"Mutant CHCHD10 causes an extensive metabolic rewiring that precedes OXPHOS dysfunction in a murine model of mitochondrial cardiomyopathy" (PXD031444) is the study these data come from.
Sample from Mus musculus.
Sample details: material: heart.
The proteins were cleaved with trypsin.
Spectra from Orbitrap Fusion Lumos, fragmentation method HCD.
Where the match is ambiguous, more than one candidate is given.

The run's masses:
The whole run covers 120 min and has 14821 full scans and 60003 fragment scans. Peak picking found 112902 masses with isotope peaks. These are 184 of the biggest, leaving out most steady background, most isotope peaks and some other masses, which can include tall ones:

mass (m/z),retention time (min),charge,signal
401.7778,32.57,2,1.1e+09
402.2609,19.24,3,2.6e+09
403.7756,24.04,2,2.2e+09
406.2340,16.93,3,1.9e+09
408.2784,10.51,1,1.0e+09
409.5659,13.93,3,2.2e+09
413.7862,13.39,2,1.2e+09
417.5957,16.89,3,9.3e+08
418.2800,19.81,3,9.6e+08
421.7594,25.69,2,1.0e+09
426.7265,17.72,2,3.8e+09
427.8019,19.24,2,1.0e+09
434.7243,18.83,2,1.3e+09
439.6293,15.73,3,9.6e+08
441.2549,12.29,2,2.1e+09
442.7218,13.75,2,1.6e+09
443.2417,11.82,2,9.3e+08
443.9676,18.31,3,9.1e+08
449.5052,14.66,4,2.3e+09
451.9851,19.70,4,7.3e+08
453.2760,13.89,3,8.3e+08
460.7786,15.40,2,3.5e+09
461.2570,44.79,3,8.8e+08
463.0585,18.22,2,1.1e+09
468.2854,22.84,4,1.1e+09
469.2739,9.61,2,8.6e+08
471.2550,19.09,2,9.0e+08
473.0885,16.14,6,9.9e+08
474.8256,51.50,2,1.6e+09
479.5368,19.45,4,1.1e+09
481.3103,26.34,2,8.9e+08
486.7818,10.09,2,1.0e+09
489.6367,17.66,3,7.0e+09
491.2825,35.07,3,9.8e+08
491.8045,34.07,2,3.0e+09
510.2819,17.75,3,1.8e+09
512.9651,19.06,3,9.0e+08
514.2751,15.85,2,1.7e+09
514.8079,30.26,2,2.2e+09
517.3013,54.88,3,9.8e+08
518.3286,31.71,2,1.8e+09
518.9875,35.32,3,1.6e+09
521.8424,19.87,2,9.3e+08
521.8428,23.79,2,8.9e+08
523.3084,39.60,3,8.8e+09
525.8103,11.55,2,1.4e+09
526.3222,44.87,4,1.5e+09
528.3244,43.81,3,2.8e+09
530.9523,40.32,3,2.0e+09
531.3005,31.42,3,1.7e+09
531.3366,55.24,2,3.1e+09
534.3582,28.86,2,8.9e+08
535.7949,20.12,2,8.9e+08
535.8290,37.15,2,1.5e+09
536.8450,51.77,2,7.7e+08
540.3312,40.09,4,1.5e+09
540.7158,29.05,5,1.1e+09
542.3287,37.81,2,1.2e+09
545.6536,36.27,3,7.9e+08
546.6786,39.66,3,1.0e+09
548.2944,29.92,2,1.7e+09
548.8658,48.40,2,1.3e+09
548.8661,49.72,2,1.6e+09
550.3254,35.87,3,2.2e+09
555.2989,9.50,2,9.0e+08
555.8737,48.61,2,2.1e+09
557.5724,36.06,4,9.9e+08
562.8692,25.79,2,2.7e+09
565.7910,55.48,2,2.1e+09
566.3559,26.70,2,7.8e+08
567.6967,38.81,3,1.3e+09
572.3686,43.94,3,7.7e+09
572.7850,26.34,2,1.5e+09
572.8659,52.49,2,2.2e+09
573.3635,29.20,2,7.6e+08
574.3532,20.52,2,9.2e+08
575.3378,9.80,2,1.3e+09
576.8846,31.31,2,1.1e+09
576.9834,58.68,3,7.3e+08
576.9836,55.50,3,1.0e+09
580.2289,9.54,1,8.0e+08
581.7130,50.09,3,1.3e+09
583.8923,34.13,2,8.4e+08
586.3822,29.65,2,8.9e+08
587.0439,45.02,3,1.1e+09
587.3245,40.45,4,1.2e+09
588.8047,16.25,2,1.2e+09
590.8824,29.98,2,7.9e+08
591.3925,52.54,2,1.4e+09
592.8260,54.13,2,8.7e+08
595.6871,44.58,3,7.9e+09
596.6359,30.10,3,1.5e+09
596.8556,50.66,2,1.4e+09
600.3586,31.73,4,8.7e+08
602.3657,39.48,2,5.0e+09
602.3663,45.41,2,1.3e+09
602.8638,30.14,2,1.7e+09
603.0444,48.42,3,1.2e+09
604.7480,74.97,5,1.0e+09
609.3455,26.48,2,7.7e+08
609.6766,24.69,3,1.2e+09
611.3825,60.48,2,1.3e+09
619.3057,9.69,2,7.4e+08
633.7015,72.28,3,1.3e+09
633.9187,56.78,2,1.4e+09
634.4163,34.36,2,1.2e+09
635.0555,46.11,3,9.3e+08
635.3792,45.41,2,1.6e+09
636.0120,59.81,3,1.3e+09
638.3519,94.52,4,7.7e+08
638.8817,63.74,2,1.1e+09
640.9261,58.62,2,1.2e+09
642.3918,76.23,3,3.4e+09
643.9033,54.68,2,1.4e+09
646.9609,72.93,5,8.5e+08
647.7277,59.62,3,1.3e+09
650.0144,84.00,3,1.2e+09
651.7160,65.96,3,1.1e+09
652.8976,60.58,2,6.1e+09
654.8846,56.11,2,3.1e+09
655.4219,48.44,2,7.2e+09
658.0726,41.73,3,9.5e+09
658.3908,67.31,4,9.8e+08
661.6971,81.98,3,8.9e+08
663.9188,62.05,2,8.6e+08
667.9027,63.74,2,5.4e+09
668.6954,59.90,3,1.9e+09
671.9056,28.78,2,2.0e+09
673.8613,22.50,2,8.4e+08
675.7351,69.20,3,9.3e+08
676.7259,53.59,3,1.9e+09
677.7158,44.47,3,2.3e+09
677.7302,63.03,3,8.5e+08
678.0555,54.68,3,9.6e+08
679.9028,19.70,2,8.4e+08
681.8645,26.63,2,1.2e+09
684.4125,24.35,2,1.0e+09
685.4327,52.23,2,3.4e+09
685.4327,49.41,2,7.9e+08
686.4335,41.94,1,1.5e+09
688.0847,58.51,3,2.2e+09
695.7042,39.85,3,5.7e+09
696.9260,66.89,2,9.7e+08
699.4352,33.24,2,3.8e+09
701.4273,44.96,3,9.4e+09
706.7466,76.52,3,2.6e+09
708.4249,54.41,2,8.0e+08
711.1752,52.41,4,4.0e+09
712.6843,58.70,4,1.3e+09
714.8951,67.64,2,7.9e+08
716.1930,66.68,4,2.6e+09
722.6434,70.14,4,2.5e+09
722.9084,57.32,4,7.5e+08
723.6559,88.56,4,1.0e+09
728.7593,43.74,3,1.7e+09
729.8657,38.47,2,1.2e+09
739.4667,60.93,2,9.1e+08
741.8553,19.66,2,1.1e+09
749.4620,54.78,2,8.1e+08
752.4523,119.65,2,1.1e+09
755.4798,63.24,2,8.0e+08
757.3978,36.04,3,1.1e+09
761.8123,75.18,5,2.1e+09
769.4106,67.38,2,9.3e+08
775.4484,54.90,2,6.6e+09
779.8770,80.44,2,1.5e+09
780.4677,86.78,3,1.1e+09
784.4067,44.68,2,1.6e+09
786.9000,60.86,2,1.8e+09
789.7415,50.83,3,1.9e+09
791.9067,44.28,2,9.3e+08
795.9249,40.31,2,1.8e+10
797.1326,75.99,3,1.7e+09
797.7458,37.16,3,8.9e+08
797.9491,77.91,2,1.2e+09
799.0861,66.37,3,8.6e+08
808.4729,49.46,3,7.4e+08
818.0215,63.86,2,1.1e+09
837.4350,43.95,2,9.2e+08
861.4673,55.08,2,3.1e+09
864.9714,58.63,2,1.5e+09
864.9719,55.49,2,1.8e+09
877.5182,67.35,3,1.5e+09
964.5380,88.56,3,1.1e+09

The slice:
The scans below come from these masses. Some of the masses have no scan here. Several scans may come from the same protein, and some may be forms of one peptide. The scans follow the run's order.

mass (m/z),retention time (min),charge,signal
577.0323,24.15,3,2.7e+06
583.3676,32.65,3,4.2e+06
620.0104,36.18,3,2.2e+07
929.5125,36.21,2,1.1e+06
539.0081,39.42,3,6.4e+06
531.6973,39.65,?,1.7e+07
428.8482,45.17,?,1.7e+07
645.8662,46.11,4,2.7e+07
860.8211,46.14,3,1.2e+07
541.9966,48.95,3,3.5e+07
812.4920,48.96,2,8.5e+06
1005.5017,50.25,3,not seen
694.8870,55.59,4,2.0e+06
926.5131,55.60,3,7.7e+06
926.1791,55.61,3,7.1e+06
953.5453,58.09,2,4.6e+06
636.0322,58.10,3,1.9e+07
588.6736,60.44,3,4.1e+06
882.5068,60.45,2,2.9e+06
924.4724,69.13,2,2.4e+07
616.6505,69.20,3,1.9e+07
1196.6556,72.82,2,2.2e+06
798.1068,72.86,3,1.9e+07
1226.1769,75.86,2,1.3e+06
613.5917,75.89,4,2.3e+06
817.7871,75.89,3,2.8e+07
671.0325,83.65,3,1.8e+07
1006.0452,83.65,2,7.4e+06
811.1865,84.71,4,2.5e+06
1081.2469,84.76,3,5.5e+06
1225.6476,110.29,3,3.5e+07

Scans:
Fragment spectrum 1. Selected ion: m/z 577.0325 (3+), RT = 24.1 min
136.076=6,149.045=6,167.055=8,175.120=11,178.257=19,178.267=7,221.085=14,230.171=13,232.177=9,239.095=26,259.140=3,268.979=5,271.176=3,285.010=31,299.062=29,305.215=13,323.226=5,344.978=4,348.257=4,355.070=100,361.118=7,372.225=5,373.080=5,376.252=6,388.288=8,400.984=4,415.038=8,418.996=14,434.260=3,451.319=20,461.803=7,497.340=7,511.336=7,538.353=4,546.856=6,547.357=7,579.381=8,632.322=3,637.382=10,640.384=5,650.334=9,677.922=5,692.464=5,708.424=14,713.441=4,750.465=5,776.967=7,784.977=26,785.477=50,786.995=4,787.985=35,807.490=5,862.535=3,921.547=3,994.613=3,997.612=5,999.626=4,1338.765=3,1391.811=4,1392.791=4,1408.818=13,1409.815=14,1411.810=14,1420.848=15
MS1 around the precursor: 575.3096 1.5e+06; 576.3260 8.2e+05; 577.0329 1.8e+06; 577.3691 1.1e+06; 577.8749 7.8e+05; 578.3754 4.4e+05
Fragment ions: 451.32: y1 +K(tmtpro), 637.38: y3 +GE, 708.42: y4 +A, 807.49: y5 +V, 376.25: b1 +(tmtpro)-A, 461.80: b3^2 +K(tmtpro)N, 511.34: b4^2 +V, 546.86: b5^2 +A, 348.26: a1, 305.22: whole tag, 547.36: b5^2 isotope
Call: (tmtpro)-AK(tmtpro)NVAGEK(tmtpro)
Conf.: 0.90
Protein: Titin (Ttn, A2ASS6)

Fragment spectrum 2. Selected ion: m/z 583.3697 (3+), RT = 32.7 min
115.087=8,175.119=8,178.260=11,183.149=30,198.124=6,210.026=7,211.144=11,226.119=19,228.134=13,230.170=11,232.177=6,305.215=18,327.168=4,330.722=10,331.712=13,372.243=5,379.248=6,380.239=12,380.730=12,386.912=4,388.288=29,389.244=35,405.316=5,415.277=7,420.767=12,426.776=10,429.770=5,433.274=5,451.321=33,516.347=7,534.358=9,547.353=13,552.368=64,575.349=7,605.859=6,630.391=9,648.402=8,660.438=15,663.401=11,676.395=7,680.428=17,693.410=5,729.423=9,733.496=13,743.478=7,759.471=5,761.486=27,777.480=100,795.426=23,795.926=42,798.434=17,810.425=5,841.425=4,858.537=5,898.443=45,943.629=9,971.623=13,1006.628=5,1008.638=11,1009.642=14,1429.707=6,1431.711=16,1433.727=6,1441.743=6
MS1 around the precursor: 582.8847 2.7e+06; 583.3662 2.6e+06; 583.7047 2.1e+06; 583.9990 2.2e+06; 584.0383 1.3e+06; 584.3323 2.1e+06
Fragment ions: 451.32: y1 +K(tmtpro), 552.37: y2 +T, 680.43: y3 +Q, 777.48: y4 +P, 389.24: y4^2, 228.13: b2 +LN, 660.44: b3 +K(tmtpro), 330.72: b3^2, 761.49: b4 +T, 858.54: b5 +P, 429.77: b5^2, 971.62: b6 +I, 534.36: y2-H2O, 663.40: y3-NH3, 331.71: y3-H2O^2, 759.47: y4-H2O, 380.24: y4-H2O^2, 380.73: y4-NH3^2, 743.48: b4-H2O, 372.24: b4-H2O^2, 420.77: b5-H2O^2, 943.63: a6, 183.15: int. PI-CO, 198.12: int. PQ-CO, 211.14: int. PI, 226.12: int. PQ, 327.17: int. PQT, 547.35: int. NK(tmtpro), 630.39: int. NK(tmtpro)T-H2O, 648.40: int. NK(tmtpro)T, 305.22: whole tag
Call: LNK(tmtpro)TPIPQTK(tmtpro)
Conf.: 0.99
Protein: Titin (Ttn, A2ASS6)

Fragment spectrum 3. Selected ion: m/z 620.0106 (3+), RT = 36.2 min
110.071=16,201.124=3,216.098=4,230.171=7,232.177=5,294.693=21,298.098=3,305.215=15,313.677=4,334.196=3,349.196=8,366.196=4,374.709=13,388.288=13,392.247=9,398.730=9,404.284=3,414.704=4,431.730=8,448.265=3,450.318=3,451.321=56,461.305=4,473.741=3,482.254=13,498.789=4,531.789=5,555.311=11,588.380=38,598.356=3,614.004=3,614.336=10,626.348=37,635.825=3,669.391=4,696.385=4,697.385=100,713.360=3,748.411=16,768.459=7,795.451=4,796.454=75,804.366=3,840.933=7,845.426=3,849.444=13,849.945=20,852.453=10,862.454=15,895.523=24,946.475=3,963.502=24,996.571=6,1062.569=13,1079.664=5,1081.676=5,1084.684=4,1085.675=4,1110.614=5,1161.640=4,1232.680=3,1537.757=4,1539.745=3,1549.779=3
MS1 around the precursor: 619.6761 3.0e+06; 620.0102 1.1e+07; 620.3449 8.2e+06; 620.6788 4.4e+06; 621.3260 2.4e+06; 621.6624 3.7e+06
Fragment ions: 451.32: y1 +K(tmtpro), 588.38: y2 +H, 294.69: y2^2, 748.41: y3 +C(cam), 374.71: y3^2, 862.45: y4 +N, 431.73: y4^2, 963.50: y5 +T, 482.25: y5^2, 1062.57: y6 +V, 531.79: y6^2, 1161.64: y7 +V, 1232.68: y8 +A, 392.25: b1 +(tmtpro)-S, 555.31: b2 +Y, 626.35: b3 +A, 697.39: b4 +A, 796.45: b5 +V, 895.52: b6 +V, 996.57: b7 +T, 1110.61: b8 +N, 366.20: y3-NH3^2, 845.43: y4-NH3, 946.48: y5-NH3, 473.74: y5-NH3^2, 598.36: a3, 669.39: a4, 768.46: a5, 614.00: precursor-H2O^3, 614.34: precursor-NH3^3, 201.12: int. VT, 216.10: int. TN, 298.10: int. C(cam)H, 110.07: immonium H, 305.22: whole tag
Call: (tmtpro)-SYAAVVTNC(cam)HK(tmtpro)
Conf.: 0.99
Protein: Titin (Ttn, A2ASS6)

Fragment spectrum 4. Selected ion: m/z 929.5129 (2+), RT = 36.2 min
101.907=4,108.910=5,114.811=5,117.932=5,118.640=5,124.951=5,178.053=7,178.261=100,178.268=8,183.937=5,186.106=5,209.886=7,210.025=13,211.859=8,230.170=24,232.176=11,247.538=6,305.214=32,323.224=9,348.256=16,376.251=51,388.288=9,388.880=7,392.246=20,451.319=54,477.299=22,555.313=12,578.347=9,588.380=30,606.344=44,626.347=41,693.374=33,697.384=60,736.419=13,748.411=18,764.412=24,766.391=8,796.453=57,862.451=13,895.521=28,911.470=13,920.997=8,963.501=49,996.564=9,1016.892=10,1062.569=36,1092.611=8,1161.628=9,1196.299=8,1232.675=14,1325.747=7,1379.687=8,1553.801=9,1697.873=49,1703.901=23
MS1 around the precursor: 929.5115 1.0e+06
The same neutral mass as scan 3, at another charge and at about the same time. Shared peaks include that scan's y1, y2, y3, y4, y5, y6, y7 and y8.
Fragment ions: 451.32: y1 +K(tmtpro), 588.38: y2 +H, 748.41: y3 +C(cam), 862.45: y4 +N, 963.50: y5 +T, 1062.57: y6 +V, 1161.63: y7 +V, 1232.68: y8 +A, 392.25: b1 +(tmtpro)-S, 555.31: b2 +Y, 626.35: b3 +A, 697.38: b4 +A, 796.45: b5 +V, 895.52: b6 +V, 996.56: b7 +T, 1092.61: b8-H2O, 921.00: precursor-NH3^2, 305.21: whole tag
Call: (tmtpro)-SYAAVVTNC(cam)HK(tmtpro)
Conf.: 0.99
Protein: Titin (Ttn, A2ASS6)

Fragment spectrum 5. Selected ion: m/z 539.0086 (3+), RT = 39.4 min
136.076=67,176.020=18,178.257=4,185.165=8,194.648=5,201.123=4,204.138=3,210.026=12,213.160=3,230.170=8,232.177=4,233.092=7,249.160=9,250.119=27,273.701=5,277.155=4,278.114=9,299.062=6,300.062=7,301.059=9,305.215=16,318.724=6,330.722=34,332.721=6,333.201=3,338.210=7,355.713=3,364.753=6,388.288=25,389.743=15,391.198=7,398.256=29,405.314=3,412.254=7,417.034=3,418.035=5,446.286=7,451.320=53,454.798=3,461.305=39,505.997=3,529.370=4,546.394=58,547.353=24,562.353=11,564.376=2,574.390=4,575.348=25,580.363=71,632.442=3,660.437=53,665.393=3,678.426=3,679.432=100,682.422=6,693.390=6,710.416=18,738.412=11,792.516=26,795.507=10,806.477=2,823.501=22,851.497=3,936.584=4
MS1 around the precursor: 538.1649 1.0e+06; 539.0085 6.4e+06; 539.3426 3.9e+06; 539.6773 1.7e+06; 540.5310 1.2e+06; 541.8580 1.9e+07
Fragment ions: 451.32: y1 +K(tmtpro), 580.36: y2 +E, 679.43: y3 +V, 792.52: y4 +I, 546.39: b2 +IK(tmtpro), 273.70: b2^2, 660.44: b3 +N, 330.72: b3^2, 823.50: b4 +Y, 412.25: b4^2, 936.58: b5 +I, 562.35: y2-H2O, 529.37: b2-NH3, 806.48: b4-NH3, 632.44: a3, 795.51: a4, 185.17: int. IV-CO, 213.16: int. IV, 249.16: int. YI-CO, 250.12: int. NY-CO, 277.16: int. YI, 278.11: int. NY, 391.20: int. NYI, 547.35: int. K(tmtpro)N, 710.42: int. K(tmtpro)NY, 136.08: immonium Y, 305.22: whole tag
Call: IK(tmtpro)NYIVEK(tmtpro)
Conf.: 0.99
Protein: Titin (Ttn, A2ASS6)

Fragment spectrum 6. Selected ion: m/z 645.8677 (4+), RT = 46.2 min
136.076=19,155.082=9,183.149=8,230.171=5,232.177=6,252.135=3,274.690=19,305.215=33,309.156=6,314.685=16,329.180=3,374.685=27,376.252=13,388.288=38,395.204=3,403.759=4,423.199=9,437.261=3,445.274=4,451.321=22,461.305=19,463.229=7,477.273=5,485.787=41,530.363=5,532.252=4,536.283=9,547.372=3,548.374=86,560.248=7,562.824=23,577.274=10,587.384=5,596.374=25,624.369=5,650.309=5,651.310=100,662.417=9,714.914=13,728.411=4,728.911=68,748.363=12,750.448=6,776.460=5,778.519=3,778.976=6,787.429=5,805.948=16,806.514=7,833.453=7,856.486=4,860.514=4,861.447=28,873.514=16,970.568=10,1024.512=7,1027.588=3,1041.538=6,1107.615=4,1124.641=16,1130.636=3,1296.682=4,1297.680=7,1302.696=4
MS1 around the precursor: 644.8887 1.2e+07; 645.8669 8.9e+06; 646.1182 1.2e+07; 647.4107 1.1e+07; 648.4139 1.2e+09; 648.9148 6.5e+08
Fragment ions: 451.32: y1 +K(tmtpro), 548.37: y2 +P, 274.69: y2^2, 662.42: y3 +N, 776.46: y4 +N, 873.51: y5 +P, 437.26: y5^2, 970.57: y6 +P, 485.79: y6^2, 1027.59: y7 +G, 1124.64: y8 +P, 562.82: y8^2, 778.98: y9^2 +K(tmtpro), 860.51: y10^2 +Y, 376.25: b1 +(tmtpro)-A, 536.28: b2 +C(cam), 651.31: b3 +D, 748.36: b4 +P, 861.45: b5 +I, 1024.51: b6 +Y, 728.91: b7^2 +K(tmtpro), 805.95: b9^2 +PG, 530.36: y2-H2O, 856.49: y5-NH3, 477.27: y6-NH3^2, 1107.62: y8-NH3, 833.45: a5, 155.08: int. PG, 252.14: int. PGP, 309.16: int. PPN, 423.20: int. PPNN, 463.23: int. PGPPN, 577.27: int. PGPPNN, 587.38: int. K(tmtpro)PG, 596.37: int. YK(tmtpro), 750.45: int. YK(tmtpro)PG, 806.51: int. PIYK(tmtpro), 136.08: immonium Y, 305.22: whole tag
Call: (tmtpro)-AC(cam)DPIYK(tmtpro)PGPPNNPK(tmtpro)
Conf.: 0.99
Protein: Titin (Ttn, A2ASS6)

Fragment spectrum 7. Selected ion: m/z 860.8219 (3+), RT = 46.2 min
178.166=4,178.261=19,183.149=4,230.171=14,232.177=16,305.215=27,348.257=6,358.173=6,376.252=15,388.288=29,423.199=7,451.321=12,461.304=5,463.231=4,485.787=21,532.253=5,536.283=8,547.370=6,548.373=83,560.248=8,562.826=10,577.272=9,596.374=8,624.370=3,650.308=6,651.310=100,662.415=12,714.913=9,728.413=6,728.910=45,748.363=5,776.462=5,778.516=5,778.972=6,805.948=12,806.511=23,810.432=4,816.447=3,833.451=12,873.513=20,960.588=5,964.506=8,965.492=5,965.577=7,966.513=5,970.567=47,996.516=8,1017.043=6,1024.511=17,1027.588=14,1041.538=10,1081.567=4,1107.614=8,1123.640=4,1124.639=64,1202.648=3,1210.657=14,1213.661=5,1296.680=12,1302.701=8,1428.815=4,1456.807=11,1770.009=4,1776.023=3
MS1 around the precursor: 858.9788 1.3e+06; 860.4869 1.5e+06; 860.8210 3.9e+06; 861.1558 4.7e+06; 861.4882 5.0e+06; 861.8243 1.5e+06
The same neutral mass as scan 6, at another charge and at about the same time. The peaks in common include scan 6's y4, y5, y6, y6^2, y7, y8, y8^2 and y9^2.
Fragment ions: 451.32: y1 +K(tmtpro), 548.37: y2 +P, 662.42: y3 +N, 776.46: y4 +N, 873.51: y5 +P, 970.57: y6 +P, 485.79: y6^2, 1027.59: y7 +G, 1124.64: y8 +P, 562.83: y8^2, 778.97: y9^2 +K(tmtpro), 965.58: y12^2 +PIY, 376.25: b1 +(tmtpro)-A, 536.28: b2 +C(cam), 651.31: b3 +D, 748.36: b4 +P, 1024.51: b6 +IY, 1456.81: b7 +K(tmtpro), 728.91: b7^2, 805.95: b9^2 +PG, 1017.04: b13^2, 1107.61: y8-NH3, 348.26: a1, 996.52: a6, 1428.82: a7, 423.20: int. PPNN, 463.23: int. PGPPN, 577.27: int. PGPPNN, 596.37: int. YK(tmtpro), 806.51: int. PIYK(tmtpro), 960.59: int. PIYK(tmtpro)PG, 305.22: whole tag
Call: (tmtpro)-AC(cam)DPIYK(tmtpro)PGPPNNPK(tmtpro)
Conf.: 0.99
Protein: Titin (Ttn, A2ASS6)

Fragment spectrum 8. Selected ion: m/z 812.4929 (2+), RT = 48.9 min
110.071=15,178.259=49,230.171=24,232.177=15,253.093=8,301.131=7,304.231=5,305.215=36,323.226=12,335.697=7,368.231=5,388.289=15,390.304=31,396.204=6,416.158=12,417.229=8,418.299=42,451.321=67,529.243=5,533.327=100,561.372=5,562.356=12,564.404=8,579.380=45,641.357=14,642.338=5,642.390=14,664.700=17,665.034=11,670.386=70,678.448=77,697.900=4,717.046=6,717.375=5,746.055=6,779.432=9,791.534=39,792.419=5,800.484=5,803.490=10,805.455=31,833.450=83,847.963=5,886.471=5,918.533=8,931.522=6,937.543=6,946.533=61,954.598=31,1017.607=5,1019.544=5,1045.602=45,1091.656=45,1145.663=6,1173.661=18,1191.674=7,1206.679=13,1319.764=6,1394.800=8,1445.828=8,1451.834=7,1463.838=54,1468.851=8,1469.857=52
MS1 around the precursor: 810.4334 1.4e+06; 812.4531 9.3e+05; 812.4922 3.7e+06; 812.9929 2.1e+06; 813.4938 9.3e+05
Fragment ions: 451.32: y1 +K(tmtpro), 579.38: y2 +Q, 678.45: y3 +V, 791.53: y4 +I, 954.60: y5 +Y, 1091.66: y6 +H, 1206.68: y7 +D, 418.30: b1 +(tmtpro)-I, 533.33: b2 +D, 670.39: b3 +H, 833.45: b4 +Y, 417.23: b4^2, 946.53: b5 +I, 1045.60: b6 +V, 1173.66: b7 +Q, 561.37: y2-H2O, 562.36: y2-NH3, 390.30: a1, 642.39: a3, 805.46: a4, 918.53: a5, 1017.61: a6, 1145.66: a7, 803.49: precursor-H2O^2, 253.09: int. DH, 301.13: int. HY, 416.16: int. DHY, 529.24: int. DHYI, 110.07: immonium H, 305.22: whole tag
Call: (tmtpro)-IDHYIVQK(tmtpro)
Conf.: 0.99
Protein: Titin (Ttn, A2ASS6)

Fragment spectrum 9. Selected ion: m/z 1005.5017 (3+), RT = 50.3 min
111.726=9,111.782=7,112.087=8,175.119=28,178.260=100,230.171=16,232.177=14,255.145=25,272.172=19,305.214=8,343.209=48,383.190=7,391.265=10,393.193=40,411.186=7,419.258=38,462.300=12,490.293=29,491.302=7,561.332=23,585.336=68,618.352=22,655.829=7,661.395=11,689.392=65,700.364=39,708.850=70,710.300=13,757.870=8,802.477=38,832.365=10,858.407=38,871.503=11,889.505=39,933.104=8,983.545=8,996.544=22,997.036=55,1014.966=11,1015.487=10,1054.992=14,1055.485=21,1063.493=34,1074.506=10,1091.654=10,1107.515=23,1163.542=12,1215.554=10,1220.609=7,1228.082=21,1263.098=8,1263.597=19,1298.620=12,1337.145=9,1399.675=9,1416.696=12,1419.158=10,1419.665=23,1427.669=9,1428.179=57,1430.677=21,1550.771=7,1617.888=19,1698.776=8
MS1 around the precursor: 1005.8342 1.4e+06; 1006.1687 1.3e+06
Fragment ions: 175.12: y1 +R, 272.17: y2 +P, 343.21: y3 +A, 585.34: y5 +LE, 700.36: y6 +D, 1416.70: y12, 708.85: y12^2, 858.41: y15^2 +PSD, 1014.97: y18^2 +PSE, 1063.49: y19^2 +P, 1163.54: y21^2 +IS, 1263.10: y24^2 +AGA, 1298.62: y25^2 +A, 419.26: b1 +(tmtpro)-N, 490.29: b2 +A, 561.33: b3 +A, 618.35: b4 +G, 689.39: b5 +A, 802.48: b6 +I, 889.51: b7 +S, 255.15: y2-NH3, 1215.55: y10-NH3, 1399.68: y12-NH3, 1698.78: y15-NH3, 1054.99: y19-NH3^2, 871.50: b7-H2O, 1263.60: b22-NH3^2, 391.27: a1, 462.30: a2, 661.40: a5, 411.19: int. PPSE, 112.09: immonium R-NH3, 305.21: whole tag, 1055.49: y19-NH3^2 isotope
Call: (tmtpro)-NAAGAISPPSEPSDAITC(cam)RDDLEAPR
Conf.: 0.99
Protein: Titin (Ttn, A2ASS6)

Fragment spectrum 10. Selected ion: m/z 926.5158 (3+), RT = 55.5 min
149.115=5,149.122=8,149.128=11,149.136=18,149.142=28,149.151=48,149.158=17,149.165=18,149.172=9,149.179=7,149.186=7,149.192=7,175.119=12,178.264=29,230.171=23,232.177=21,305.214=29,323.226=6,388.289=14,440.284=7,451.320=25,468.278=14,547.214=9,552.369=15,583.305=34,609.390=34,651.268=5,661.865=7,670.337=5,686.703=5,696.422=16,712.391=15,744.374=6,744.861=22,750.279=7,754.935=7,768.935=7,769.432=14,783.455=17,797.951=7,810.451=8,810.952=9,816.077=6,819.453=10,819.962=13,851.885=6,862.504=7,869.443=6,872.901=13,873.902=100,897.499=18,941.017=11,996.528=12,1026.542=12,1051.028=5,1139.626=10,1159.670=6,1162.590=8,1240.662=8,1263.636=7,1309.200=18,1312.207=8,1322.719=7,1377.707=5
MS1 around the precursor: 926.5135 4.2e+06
Fragment ions: 451.32: y1 +K(tmtpro), 552.37: y2 +T, 609.39: y3 +G, 696.42: y4 +S, 783.46: y5 +S, 897.50: y6 +N, 1026.54: y7 +E, 1139.63: y8 +L, 1240.66: y9 +T, 468.28: b1 +(tmtpro)-Y, 583.31: b2 +D, 670.34: b3 +S, 1159.67: b5 +GK(tmtpro), 1322.72: b6 +Y, 661.87: b6^2, 712.39: b7^2 +T, 768.94: b8^2 +L, 819.45: b9^2 +T, 810.45: b9-H2O^2, 440.28: a1, 305.21: whole tag, 769.43: b8^2 isotope, 810.95: b9-H2O^2 isotope, 819.96: b9^2 isotope
Call: (tmtpro)-YDSGK(tmtpro)YTLTLENSSGTK(tmtpro) with an M+1 precursor
Conf.: 0.99
Protein: Titin (Ttn, A2ASS6)

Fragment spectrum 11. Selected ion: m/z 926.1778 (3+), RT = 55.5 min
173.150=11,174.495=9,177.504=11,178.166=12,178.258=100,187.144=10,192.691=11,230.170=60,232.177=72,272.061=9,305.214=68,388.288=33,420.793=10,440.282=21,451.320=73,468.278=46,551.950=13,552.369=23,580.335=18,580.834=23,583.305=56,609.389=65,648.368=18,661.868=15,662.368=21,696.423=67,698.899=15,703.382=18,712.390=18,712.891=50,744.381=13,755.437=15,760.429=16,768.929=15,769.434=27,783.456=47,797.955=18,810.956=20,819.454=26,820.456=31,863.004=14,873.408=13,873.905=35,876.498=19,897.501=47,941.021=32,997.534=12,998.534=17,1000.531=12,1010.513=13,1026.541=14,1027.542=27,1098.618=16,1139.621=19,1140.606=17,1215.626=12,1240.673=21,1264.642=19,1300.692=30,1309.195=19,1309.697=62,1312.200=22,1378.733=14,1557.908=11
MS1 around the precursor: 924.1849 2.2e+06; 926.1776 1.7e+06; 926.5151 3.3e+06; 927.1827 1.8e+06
Fragment ions: 451.32: y1 +K(tmtpro), 552.37: y2 +T, 609.39: y3 +G, 696.42: y4 +S, 783.46: y5 +S, 897.50: y6 +N, 1026.54: y7 +E, 1139.62: y8 +L, 1240.67: y9 +T, 468.28: b1 +(tmtpro)-Y, 583.31: b2 +D, 580.34: b5^2 +SGK(tmtpro), 661.87: b6^2 +Y, 712.39: b7^2 +T, 768.93: b8^2 +L, 819.45: b9^2 +T, 997.53: b12^2 +LEN, 703.38: b7-H2O^2, 760.43: b8-NH3^2, 440.28: a1, 305.21: whole tag, 580.83: b5^2 isotope, 662.37: b6^2 isotope, 769.43: b8^2 isotope
Call: (tmtpro)-YDSGK(tmtpro)YTLTLENSSGTK(tmtpro)
Conf.: 0.99
Protein: Titin (Ttn, A2ASS6)

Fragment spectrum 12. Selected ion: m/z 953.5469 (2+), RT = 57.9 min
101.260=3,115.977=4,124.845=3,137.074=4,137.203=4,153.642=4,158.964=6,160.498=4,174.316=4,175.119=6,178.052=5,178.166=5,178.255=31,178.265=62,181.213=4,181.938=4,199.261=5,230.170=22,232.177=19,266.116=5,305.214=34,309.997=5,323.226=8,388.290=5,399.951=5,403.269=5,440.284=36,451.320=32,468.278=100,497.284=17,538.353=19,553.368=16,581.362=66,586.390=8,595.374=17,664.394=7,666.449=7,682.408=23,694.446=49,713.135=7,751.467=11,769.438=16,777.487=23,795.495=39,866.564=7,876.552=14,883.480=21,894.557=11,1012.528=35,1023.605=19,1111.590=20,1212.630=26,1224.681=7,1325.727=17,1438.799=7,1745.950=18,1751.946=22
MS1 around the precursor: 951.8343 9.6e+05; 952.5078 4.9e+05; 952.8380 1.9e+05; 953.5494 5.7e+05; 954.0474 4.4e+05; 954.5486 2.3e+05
Fragment ions: 451.32: y1 +K(tmtpro), 538.35: y2 +S, 595.37: y3 +G, 682.41: y4 +S, 769.44: y5 +S, 883.48: y6 +N, 1012.53: y7 +E, 1111.59: y8 +V, 1212.63: y9 +T, 1325.73: y10 +L, 1438.80: y11 +I, 468.28: b1 +(tmtpro)-Y, 581.36: b2 +I, 694.45: b3 +L, 795.50: b4 +T, 894.56: b5 +V, 1023.61: b6 +E, 1224.68: b8 +NS, 664.39: y4-H2O, 777.49: b4-H2O, 876.55: b5-H2O, 440.28: a1, 553.37: a2, 666.45: a3, 866.56: a5, 305.21: whole tag
Call: (tmtpro)-YILTVENSSGSK(tmtpro)
Conf.: 0.99
Protein: Titin (Ttn, A2ASS6)

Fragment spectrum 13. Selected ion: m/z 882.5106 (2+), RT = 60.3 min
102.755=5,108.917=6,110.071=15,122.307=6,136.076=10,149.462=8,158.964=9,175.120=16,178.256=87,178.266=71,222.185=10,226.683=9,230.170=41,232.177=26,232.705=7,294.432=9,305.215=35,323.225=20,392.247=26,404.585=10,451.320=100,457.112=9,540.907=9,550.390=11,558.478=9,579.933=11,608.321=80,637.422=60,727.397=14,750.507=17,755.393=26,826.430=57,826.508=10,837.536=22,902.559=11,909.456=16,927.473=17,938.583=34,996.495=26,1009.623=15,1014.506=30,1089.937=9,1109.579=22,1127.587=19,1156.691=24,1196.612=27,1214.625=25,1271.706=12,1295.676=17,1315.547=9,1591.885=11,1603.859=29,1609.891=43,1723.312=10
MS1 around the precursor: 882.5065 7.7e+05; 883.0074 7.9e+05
Fragment ions: 451.32: y1 +K(tmtpro), 550.39: y2 +V, 637.42: y3 +S, 750.51: y4 +L, 837.54: y5 +S, 938.58: y6 +T, 1009.62: y7 +A, 1156.69: y8 +F, 1271.71: y9 +D, 392.25: b1 +(tmtpro)-S, 608.32: b3 +TD, 755.39: b4 +F, 826.43: b5 +A, 927.47: b6 +T, 1014.51: b7 +S, 1127.59: b8 +L, 1214.63: b9 +S, 909.46: b6-H2O, 996.50: b7-H2O, 1109.58: b8-H2O, 1196.61: b9-H2O, 1295.68: b10-H2O, 727.40: a4, 305.22: whole tag
Call: (tmtpro)-STDFATSLSVK(tmtpro)
Conf.: 0.99
Protein: Titin (Ttn, A2ASS6)

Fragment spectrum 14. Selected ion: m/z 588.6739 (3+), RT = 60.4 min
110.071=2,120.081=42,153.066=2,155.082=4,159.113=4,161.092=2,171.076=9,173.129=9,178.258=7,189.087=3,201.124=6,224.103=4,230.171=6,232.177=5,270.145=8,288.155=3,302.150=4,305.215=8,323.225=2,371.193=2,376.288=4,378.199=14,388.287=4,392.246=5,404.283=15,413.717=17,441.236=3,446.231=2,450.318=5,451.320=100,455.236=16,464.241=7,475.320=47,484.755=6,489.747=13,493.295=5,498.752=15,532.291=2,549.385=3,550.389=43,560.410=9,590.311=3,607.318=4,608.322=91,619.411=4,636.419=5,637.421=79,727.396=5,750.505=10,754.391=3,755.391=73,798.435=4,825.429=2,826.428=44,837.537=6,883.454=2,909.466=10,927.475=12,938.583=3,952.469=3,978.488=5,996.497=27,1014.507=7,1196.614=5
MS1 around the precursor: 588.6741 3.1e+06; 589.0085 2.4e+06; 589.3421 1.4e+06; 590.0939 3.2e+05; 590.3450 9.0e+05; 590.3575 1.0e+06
Same neutral mass as scan 13, at another charge and at about the same time. Recurring here: that scan's b6, b7, y1, y2, y3, y4, y5 and y6.
Fragment ions: 451.32: y1 +K(tmtpro), 550.39: y2 +V, 637.42: y3 +S, 750.51: y4 +L, 837.54: y5 +S, 938.58: y6 +T, 392.25: b1 +(tmtpro)-S, 493.30: b2 +T, 608.32: b3 +D, 755.39: b4 +F, 826.43: b5 +A, 927.48: b6 +T, 1014.51: b7 +S, 619.41: y3-H2O, 590.31: b3-H2O, 909.47: b6-H2O, 996.50: b7-H2O, 1196.61: b9-H2O, 727.40: a4, 798.44: a5, 161.09: int. TS-CO, 171.08: int. TS-H2O, 173.13: int. SL-CO, 189.09: int. TS, 201.12: int. SL, 270.15: int. SLS-H2O, 288.16: int. SLS, 120.08: immonium F, 305.22: whole tag
Call: (tmtpro)-STDFATSLSVK(tmtpro)
Conf.: 0.99
Protein: Titin (Ttn, A2ASS6)

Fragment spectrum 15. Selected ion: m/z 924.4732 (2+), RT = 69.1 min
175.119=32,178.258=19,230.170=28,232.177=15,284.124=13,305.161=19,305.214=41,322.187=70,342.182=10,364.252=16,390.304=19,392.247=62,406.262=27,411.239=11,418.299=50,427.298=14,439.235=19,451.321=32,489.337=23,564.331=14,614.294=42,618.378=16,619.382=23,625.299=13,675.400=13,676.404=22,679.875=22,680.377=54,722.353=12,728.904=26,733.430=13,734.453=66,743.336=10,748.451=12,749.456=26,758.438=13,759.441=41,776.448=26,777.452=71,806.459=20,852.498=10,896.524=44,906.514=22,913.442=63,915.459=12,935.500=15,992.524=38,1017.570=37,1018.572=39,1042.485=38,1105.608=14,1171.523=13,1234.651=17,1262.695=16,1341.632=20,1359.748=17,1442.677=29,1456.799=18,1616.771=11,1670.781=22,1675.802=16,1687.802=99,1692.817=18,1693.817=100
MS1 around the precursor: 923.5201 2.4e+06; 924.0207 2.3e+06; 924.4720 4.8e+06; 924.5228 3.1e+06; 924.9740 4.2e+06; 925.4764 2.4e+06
Fragment ions: 175.12: y1 +R, 322.19: y2 +F, 614.29: y4 +YE, 743.34: y5 +E, 913.44: y7 +GI, 1042.49: y8 +E, 1171.52: y9 +E, 1341.63: y11 +GL, 1442.68: y12 +T, 406.26: b1 +(tmtpro)-T, 564.33: b3 +TG, 806.46: b5 +LE, 935.50: b6 +E, 992.52: b7 +G, 1105.61: b8 +I, 1234.65: b9 +E, 305.16: y2-NH3, 915.46: precursor-H2O^2, 305.21: whole tag
Call: (tmtpro)-TTGLEEGIEYEFR
Conf.: 0.99
Protein: Titin (Ttn, A2ASS6)

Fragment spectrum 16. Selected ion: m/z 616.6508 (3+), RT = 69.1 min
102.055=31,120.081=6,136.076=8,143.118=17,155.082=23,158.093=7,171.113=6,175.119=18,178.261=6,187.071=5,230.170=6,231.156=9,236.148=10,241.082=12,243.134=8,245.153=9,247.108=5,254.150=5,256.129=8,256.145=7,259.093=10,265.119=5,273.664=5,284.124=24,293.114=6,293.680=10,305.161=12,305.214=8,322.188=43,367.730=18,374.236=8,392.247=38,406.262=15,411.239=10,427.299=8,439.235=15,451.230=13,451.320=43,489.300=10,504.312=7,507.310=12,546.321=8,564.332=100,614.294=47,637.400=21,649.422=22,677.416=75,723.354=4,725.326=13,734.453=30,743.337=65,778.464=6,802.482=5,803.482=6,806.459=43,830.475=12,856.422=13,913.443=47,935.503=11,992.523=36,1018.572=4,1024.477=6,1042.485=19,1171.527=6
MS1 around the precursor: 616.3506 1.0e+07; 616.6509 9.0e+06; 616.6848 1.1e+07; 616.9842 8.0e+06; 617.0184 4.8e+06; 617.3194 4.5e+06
Same neutral mass as scan 15, in a different charge state and at about the same time. Recurring here: scan 15's b7, y1, y2, y4, y5, y7, y8 and y9.
Fragment ions: 175.12: y1 +R, 322.19: y2 +F, 451.23: y3 +E, 614.29: y4 +Y, 743.34: y5 +E, 856.42: y6 +I, 913.44: y7 +G, 1042.49: y8 +E, 1171.53: y9 +E, 406.26: b1 +(tmtpro)-T, 507.31: b2 +T, 564.33: b3 +G, 677.42: b4 +L, 806.46: b5 +E, 935.50: b6 +E, 992.52: b7 +G, 158.09: y1-NH3, 305.16: y2-NH3, 725.33: y5-H2O, 1024.48: y8-H2O, 489.30: b2-H2O, 546.32: b3-H2O, 649.42: a4, 778.46: a5, 143.12: int. GL-CO, 171.11: int. GL, 187.07: int. EG, 241.08: int. EE-H2O, 243.13: int. LE, 259.09: int. EE, 265.12: int. EY-CO, 293.11: int. EY, 102.06: immonium E, 120.08: immonium F, 136.08: immonium Y, 305.21: whole tag
Call: (tmtpro)-TTGLEEGIEYEFR
Conf.: 0.99
Protein: Titin (Ttn, A2ASS6)

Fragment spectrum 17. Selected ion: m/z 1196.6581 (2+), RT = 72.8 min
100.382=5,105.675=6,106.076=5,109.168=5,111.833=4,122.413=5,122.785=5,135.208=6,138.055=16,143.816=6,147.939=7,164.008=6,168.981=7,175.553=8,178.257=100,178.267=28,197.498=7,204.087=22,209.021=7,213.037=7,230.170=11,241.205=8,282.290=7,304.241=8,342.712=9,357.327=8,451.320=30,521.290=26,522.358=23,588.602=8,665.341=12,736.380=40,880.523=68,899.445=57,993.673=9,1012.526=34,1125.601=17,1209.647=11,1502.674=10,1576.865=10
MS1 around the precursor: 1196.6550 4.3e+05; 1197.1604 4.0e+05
Fragment ions: 451.32: y1 +K(tmtpro), 522.36: y2 +A, 880.52: y6, 521.29: b2 +(tmtpro)-TD, 665.34: b4 +SG, 736.38: b5 +A, 899.45: b6 +Y, 1012.53: b7 +I, 1125.60: b8 +L
Call: (tmtpro)-TDSGAYILTATNPGGFAK(tmtpro)
Conf.: 0.99
Protein: Titin (Ttn, A2ASS6)

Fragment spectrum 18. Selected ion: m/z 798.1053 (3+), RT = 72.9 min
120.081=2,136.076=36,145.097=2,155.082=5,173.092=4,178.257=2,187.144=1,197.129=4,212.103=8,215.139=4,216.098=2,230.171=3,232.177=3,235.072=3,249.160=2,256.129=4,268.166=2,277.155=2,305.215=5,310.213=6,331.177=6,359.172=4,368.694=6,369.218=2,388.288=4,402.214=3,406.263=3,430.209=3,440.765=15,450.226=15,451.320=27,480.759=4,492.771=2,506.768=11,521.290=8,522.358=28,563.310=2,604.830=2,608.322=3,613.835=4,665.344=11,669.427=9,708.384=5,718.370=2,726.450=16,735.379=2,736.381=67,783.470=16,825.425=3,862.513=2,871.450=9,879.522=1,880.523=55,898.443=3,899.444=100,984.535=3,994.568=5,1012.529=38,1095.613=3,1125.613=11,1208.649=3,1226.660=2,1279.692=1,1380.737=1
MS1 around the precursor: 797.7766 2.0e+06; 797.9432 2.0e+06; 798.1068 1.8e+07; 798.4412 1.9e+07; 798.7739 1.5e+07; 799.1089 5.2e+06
The same neutral mass as scan 17, at another charge and at about the same time. Recurring here: that scan's b4, b5, b6, b7, b8, y1, y2 and y6.
Fragment ions: 451.32: y1 +K(tmtpro), 522.36: y2 +A, 669.43: y3 +F, 726.45: y4 +G, 783.47: y5 +G, 880.52: y6 +P, 440.77: y6^2, 994.57: y7 +N, 1095.61: y8 +T, 406.26: b1 +(tmtpro)-T, 521.29: b2 +D, 608.32: b3 +S, 665.34: b4 +G, 736.38: b5 +A, 899.44: b6 +Y, 1012.53: b7 +I, 1125.61: b8 +L, 1226.66: b9 +T, 718.37: b5-H2O, 1208.65: b9-H2O, 1279.69: b10-H2O, 1380.74: b11-H2O, 708.38: a5, 871.45: a6, 984.54: a7, 145.10: int. TA-CO, 155.08: int. PG, 173.09: int. TA, 187.14: int. LT-CO, 197.13: int. LT-H2O, 212.10: int. NP, 215.14: int. LT, 216.10: int. TN, 249.16: int. YI-CO, 277.16: int. YI, 359.17: int. PGGF, 430.21: int. PGGFA, 120.08: immonium F, 136.08: immonium Y, 305.22: whole tag
Call: (tmtpro)-TDSGAYILTATNPGGFAK(tmtpro)
Conf.: 0.99
Protein: Titin (Ttn, A2ASS6)

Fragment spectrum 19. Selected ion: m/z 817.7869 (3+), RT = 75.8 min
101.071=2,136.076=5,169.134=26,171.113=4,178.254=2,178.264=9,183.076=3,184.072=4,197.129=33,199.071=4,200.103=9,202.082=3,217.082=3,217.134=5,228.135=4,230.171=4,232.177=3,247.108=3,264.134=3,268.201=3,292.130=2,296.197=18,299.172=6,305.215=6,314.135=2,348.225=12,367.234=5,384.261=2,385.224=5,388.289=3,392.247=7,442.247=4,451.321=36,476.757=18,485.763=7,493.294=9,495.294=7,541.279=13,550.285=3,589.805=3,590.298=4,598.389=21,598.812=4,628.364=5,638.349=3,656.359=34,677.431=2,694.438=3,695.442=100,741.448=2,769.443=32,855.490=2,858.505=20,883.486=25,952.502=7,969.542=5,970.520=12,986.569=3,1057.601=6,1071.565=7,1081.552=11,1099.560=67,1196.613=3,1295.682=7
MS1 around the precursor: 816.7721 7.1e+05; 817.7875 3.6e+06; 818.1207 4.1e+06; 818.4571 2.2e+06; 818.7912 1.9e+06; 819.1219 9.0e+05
Fragment ions: 451.32: y1 +K(tmtpro), 598.39: y2 +F, 695.44: y3 +P, 348.23: y3^2, 858.51: y4 +Y, 986.57: y5 +Q, 1057.60: y6 +A, 392.25: b1 +(tmtpro)-S, 493.29: b2 +T, 656.36: b3 +Y, 769.44: b4 +L, 883.49: b5 +N, 970.52: b6 +S, 1099.56: b7 +E, 1196.61: b8 +P, 1295.68: b9 +V, 677.43: y3-H2O, 969.54: y5-NH3, 638.35: b3-H2O, 952.50: b6-H2O, 1081.55: b7-H2O, 741.45: a4, 855.49: a5, 1071.57: a7, 169.13: int. PV-CO, 171.11: int. VA, 184.07: int. NS-H2O, 197.13: int. PV, 199.07: int. SE-H2O, 200.10: int. AQ, 202.08: int. NS, 217.08: int. SE, 228.14: int. LN, 264.13: int. QY-CO, 292.13: int. QY, 296.20: int. PVV, 299.17: int. VAQ, 314.14: int. SEP, 367.23: int. PVVA, 495.29: int. PVVAQ, 101.07: immonium Q, 136.08: immonium Y, 305.22: whole tag
Call: (tmtpro)-STYLNSEPVVAQYPFK(tmtpro)
Conf.: 0.99
Protein: Titin (Ttn, A2ASS6)

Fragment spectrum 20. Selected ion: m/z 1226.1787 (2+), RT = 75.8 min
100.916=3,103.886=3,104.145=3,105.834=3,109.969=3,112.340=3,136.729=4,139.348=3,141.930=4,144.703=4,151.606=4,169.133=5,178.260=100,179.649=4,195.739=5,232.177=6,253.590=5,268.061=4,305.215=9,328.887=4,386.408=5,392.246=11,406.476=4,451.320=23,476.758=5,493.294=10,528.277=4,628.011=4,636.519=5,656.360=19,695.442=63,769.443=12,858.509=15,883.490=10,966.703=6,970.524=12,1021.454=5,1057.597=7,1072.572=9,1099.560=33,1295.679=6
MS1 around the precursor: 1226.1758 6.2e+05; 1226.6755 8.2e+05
The same neutral mass as scan 19, in a different charge state and at about the same time. Shared peaks include that scan's b5, b6, b7, b9, y1, y3, y4 and y6.
Fragment ions: 451.32: y1 +K(tmtpro), 695.44: y3 +PF, 858.51: y4 +Y, 1057.60: y6 +AQ, 392.25: b1 +(tmtpro)-S, 493.29: b2 +T, 656.36: b3 +Y, 769.44: b4 +L, 883.49: b5 +N, 970.52: b6 +S, 1099.56: b7 +E, 1295.68: b9 +PV, 305.22: whole tag
Call: (tmtpro)-STYLNSEPVVAQYPFK(tmtpro)
Conf.: 0.99
Protein: Titin (Ttn, A2ASS6)

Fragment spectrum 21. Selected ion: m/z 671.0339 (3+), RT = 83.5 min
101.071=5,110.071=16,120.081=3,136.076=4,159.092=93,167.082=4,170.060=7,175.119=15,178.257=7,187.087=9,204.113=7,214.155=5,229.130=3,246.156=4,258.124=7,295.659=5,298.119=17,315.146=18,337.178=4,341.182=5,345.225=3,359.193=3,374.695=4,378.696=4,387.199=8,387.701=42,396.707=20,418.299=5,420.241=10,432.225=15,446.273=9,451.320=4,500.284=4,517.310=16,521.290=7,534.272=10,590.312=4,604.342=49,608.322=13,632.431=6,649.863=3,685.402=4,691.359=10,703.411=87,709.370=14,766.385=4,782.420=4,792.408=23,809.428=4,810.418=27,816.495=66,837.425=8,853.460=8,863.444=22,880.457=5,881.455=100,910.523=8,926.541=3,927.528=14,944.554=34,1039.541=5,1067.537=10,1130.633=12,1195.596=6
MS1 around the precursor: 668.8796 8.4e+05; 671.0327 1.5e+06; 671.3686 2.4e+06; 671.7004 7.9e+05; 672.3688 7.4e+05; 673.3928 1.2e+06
Fragment ions: 175.12: y1 +R, 246.16: y2 +A, 345.23: y3 +V, 446.27: y4 +T, 517.31: y5 +A, 604.34: y6 +S, 703.41: y7 +V, 816.50: y8 +I, 944.55: y9 +Q, 1130.63: y10 +W, 420.24: b1 +(tmtpro)-D, 521.29: b2 +T, 608.32: b3 +S, 709.37: b4 +T, 810.42: b5 +T, 881.46: b6 +A, 1067.54: b7 +W, 1195.60: b8 +Q, 229.13: y2-NH3, 500.28: y5-NH3, 685.40: y7-H2O, 926.54: y9-H2O, 927.53: y9-NH3, 590.31: b3-H2O, 691.36: b4-H2O, 792.41: b5-H2O, 863.44: b6-H2O, 782.42: a5, 853.46: a6, 1039.54: a7, 258.12: int. AW, 315.15: int. WQ, 359.19: int. VSAT, 101.07: immonium Q, 159.09: immonium W
Call: (tmtpro)-DTSTTAWQIVSATVAR
Conf.: 0.99
Protein: Titin (Ttn, A2ASS6)

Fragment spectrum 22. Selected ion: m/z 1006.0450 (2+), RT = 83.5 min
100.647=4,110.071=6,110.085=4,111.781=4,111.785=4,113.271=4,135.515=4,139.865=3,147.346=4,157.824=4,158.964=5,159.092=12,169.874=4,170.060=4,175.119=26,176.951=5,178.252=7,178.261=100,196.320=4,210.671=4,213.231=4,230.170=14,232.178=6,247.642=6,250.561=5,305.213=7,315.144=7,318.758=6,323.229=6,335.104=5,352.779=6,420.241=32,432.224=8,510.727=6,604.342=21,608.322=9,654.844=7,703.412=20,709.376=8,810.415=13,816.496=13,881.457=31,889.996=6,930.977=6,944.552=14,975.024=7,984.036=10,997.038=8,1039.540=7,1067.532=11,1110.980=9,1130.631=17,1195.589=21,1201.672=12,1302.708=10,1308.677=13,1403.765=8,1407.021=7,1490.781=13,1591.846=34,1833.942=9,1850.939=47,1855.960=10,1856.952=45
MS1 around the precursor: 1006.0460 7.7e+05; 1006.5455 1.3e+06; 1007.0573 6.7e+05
The same neutral mass as scan 21, in a different charge state and at about the same time. Shared peaks include that scan's b7, b8, y1, y6, y7, y8, y9 and y10.
Fragment ions: 175.12: y1 +R, 604.34: y6, 703.41: y7 +V, 816.50: y8 +I, 944.55: y9 +Q, 1130.63: y10 +W, 1201.67: y11 +A, 1302.71: y12 +T, 1403.77: y13 +T, 1591.85: y15 +TS, 420.24: b1 +(tmtpro)-D, 608.32: b3 +TS, 709.38: b4 +T, 810.42: b5 +T, 881.46: b6 +A, 1067.53: b7 +W, 1195.59: b8 +Q, 1308.68: b9 +I, 1039.54: a7, 997.04: precursor-H2O^2, 315.14: int. WQ, 159.09: immonium W, 305.21: whole tag
Call: (tmtpro)-DTSTTAWQIVSATVAR
Conf.: 0.99
Protein: Titin (Ttn, A2ASS6)

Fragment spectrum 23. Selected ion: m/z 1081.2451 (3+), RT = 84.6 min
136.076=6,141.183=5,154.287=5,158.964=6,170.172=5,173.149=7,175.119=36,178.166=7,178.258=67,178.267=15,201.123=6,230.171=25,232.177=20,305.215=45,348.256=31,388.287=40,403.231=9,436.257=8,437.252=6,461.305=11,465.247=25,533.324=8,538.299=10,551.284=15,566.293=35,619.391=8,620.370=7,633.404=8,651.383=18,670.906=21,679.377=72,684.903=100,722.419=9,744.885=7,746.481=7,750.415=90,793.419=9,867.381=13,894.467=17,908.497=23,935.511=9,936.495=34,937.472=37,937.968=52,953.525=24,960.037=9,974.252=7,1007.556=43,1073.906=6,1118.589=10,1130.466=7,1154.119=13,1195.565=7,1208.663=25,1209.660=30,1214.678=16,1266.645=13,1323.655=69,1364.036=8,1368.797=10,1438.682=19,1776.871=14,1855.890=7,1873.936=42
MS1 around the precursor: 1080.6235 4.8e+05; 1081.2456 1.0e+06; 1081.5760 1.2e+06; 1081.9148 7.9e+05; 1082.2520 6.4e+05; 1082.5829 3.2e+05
Fragment ions: 175.12: y1 +R, 403.23: y3 +VE, 793.42: y6 +NYI, 894.47: y7 +T, 1007.56: y8 +I, 1266.65: y11 +GSD, 1323.66: y12 +G, 1438.68: y13 +D, 1776.87: y16 +PLQ, 1873.94: y17 +P, 937.47: y17^2, 465.25: b1 +(tmtpro)-C(cam), 566.29: b2 +T, 679.38: b3 +L, 750.42: b4 +A, 936.50: b5 +W, 1368.80: b6 +K(tmtpro), 684.90: b6^2, 960.04: b11^2, 437.25: a1, 538.30: a2, 651.38: a3, 722.42: a4, 908.50: a5, 436.26: int. PPLQ, 551.28: int. PPLQD, 619.39: int. WK(tmtpro), 136.08: immonium Y, 305.22: whole tag, 937.97: y17^2 isotope
Call: (tmtpro)-C(cam)TLAWK(tmtpro)PPLQDGGSDITNYIVER
Conf.: 0.99
Protein: Titin (Ttn, A2ASS6)

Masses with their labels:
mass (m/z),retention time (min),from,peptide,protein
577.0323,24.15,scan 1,(tmtpro)-AK(tmtpro)NVAGEK(tmtpro),Ttn
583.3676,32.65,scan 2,LNK(tmtpro)TPIPQTK(tmtpro),Ttn
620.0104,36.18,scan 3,(tmtpro)-SYAAVVTNC(cam)HK(tmtpro),Ttn
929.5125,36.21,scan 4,(tmtpro)-SYAAVVTNC(cam)HK(tmtpro),Ttn
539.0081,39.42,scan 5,IK(tmtpro)NYIVEK(tmtpro),Ttn
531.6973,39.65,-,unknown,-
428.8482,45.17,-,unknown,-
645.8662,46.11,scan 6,(tmtpro)-AC(cam)DPIYK(tmtpro)PGPPNNPK(tmtpro),Ttn
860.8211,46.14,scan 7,(tmtpro)-AC(cam)DPIYK(tmtpro)PGPPNNPK(tmtpro),Ttn
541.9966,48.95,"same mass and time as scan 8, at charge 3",(tmtpro)-IDHYIVQK(tmtpro),Ttn
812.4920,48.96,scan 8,(tmtpro)-IDHYIVQK(tmtpro),Ttn
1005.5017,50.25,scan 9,(tmtpro)-NAAGAISPPSEPSDAITC(cam)RDDLEAPR,Ttn
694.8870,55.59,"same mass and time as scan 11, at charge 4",(tmtpro)-YDSGK(tmtpro)YTLTLENSSGTK(tmtpro),Ttn
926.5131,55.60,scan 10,(tmtpro)-YDSGK(tmtpro)YTLTLENSSGTK(tmtpro) with an M+1 precursor,Ttn
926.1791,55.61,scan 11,(tmtpro)-YDSGK(tmtpro)YTLTLENSSGTK(tmtpro),Ttn
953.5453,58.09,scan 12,(tmtpro)-YILTVENSSGSK(tmtpro),Ttn
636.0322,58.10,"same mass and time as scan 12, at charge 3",(tmtpro)-YILTVENSSGSK(tmtpro),Ttn
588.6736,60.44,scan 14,(tmtpro)-STDFATSLSVK(tmtpro),Ttn
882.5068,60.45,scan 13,(tmtpro)-STDFATSLSVK(tmtpro),Ttn
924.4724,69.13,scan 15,(tmtpro)-TTGLEEGIEYEFR,Ttn
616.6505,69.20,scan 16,(tmtpro)-TTGLEEGIEYEFR,Ttn
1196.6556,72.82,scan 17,(tmtpro)-TDSGAYILTATNPGGFAK(tmtpro),Ttn
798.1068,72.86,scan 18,(tmtpro)-TDSGAYILTATNPGGFAK(tmtpro),Ttn
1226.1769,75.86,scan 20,(tmtpro)-STYLNSEPVVAQYPFK(tmtpro),Ttn
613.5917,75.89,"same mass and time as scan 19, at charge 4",(tmtpro)-STYLNSEPVVAQYPFK(tmtpro),Ttn
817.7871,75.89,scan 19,(tmtpro)-STYLNSEPVVAQYPFK(tmtpro),Ttn
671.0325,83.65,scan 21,(tmtpro)-DTSTTAWQIVSATVAR,Ttn
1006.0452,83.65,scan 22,(tmtpro)-DTSTTAWQIVSATVAR,Ttn
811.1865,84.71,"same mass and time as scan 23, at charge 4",(tmtpro)-C(cam)TLAWK(tmtpro)PPLQDGGSDITNYIVER,Ttn
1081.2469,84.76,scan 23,(tmtpro)-C(cam)TLAWK(tmtpro)PPLQDGGSDITNYIVER,Ttn
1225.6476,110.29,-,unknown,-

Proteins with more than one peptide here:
- Scans 1, 2, 3, 4, 5, 6, 7, 8, 9, 10, 11, 12, 13, 14, 15, 16, 17, 18, 19, 20, 21, 22 and 23: 15 peptides of Titin (Ttn, A2ASS6). These scans cover residues 23224-23249, 23316-23333, 23376-23383, 23718-23729, 23772-23779, 24071-24086, 24113-24128, 24179-24188, 24191-24203, 24383-24393, 24407-24414, 24443-24465, 24620-24634, 24795-24811 and 24868-24878 of its 35213 residues.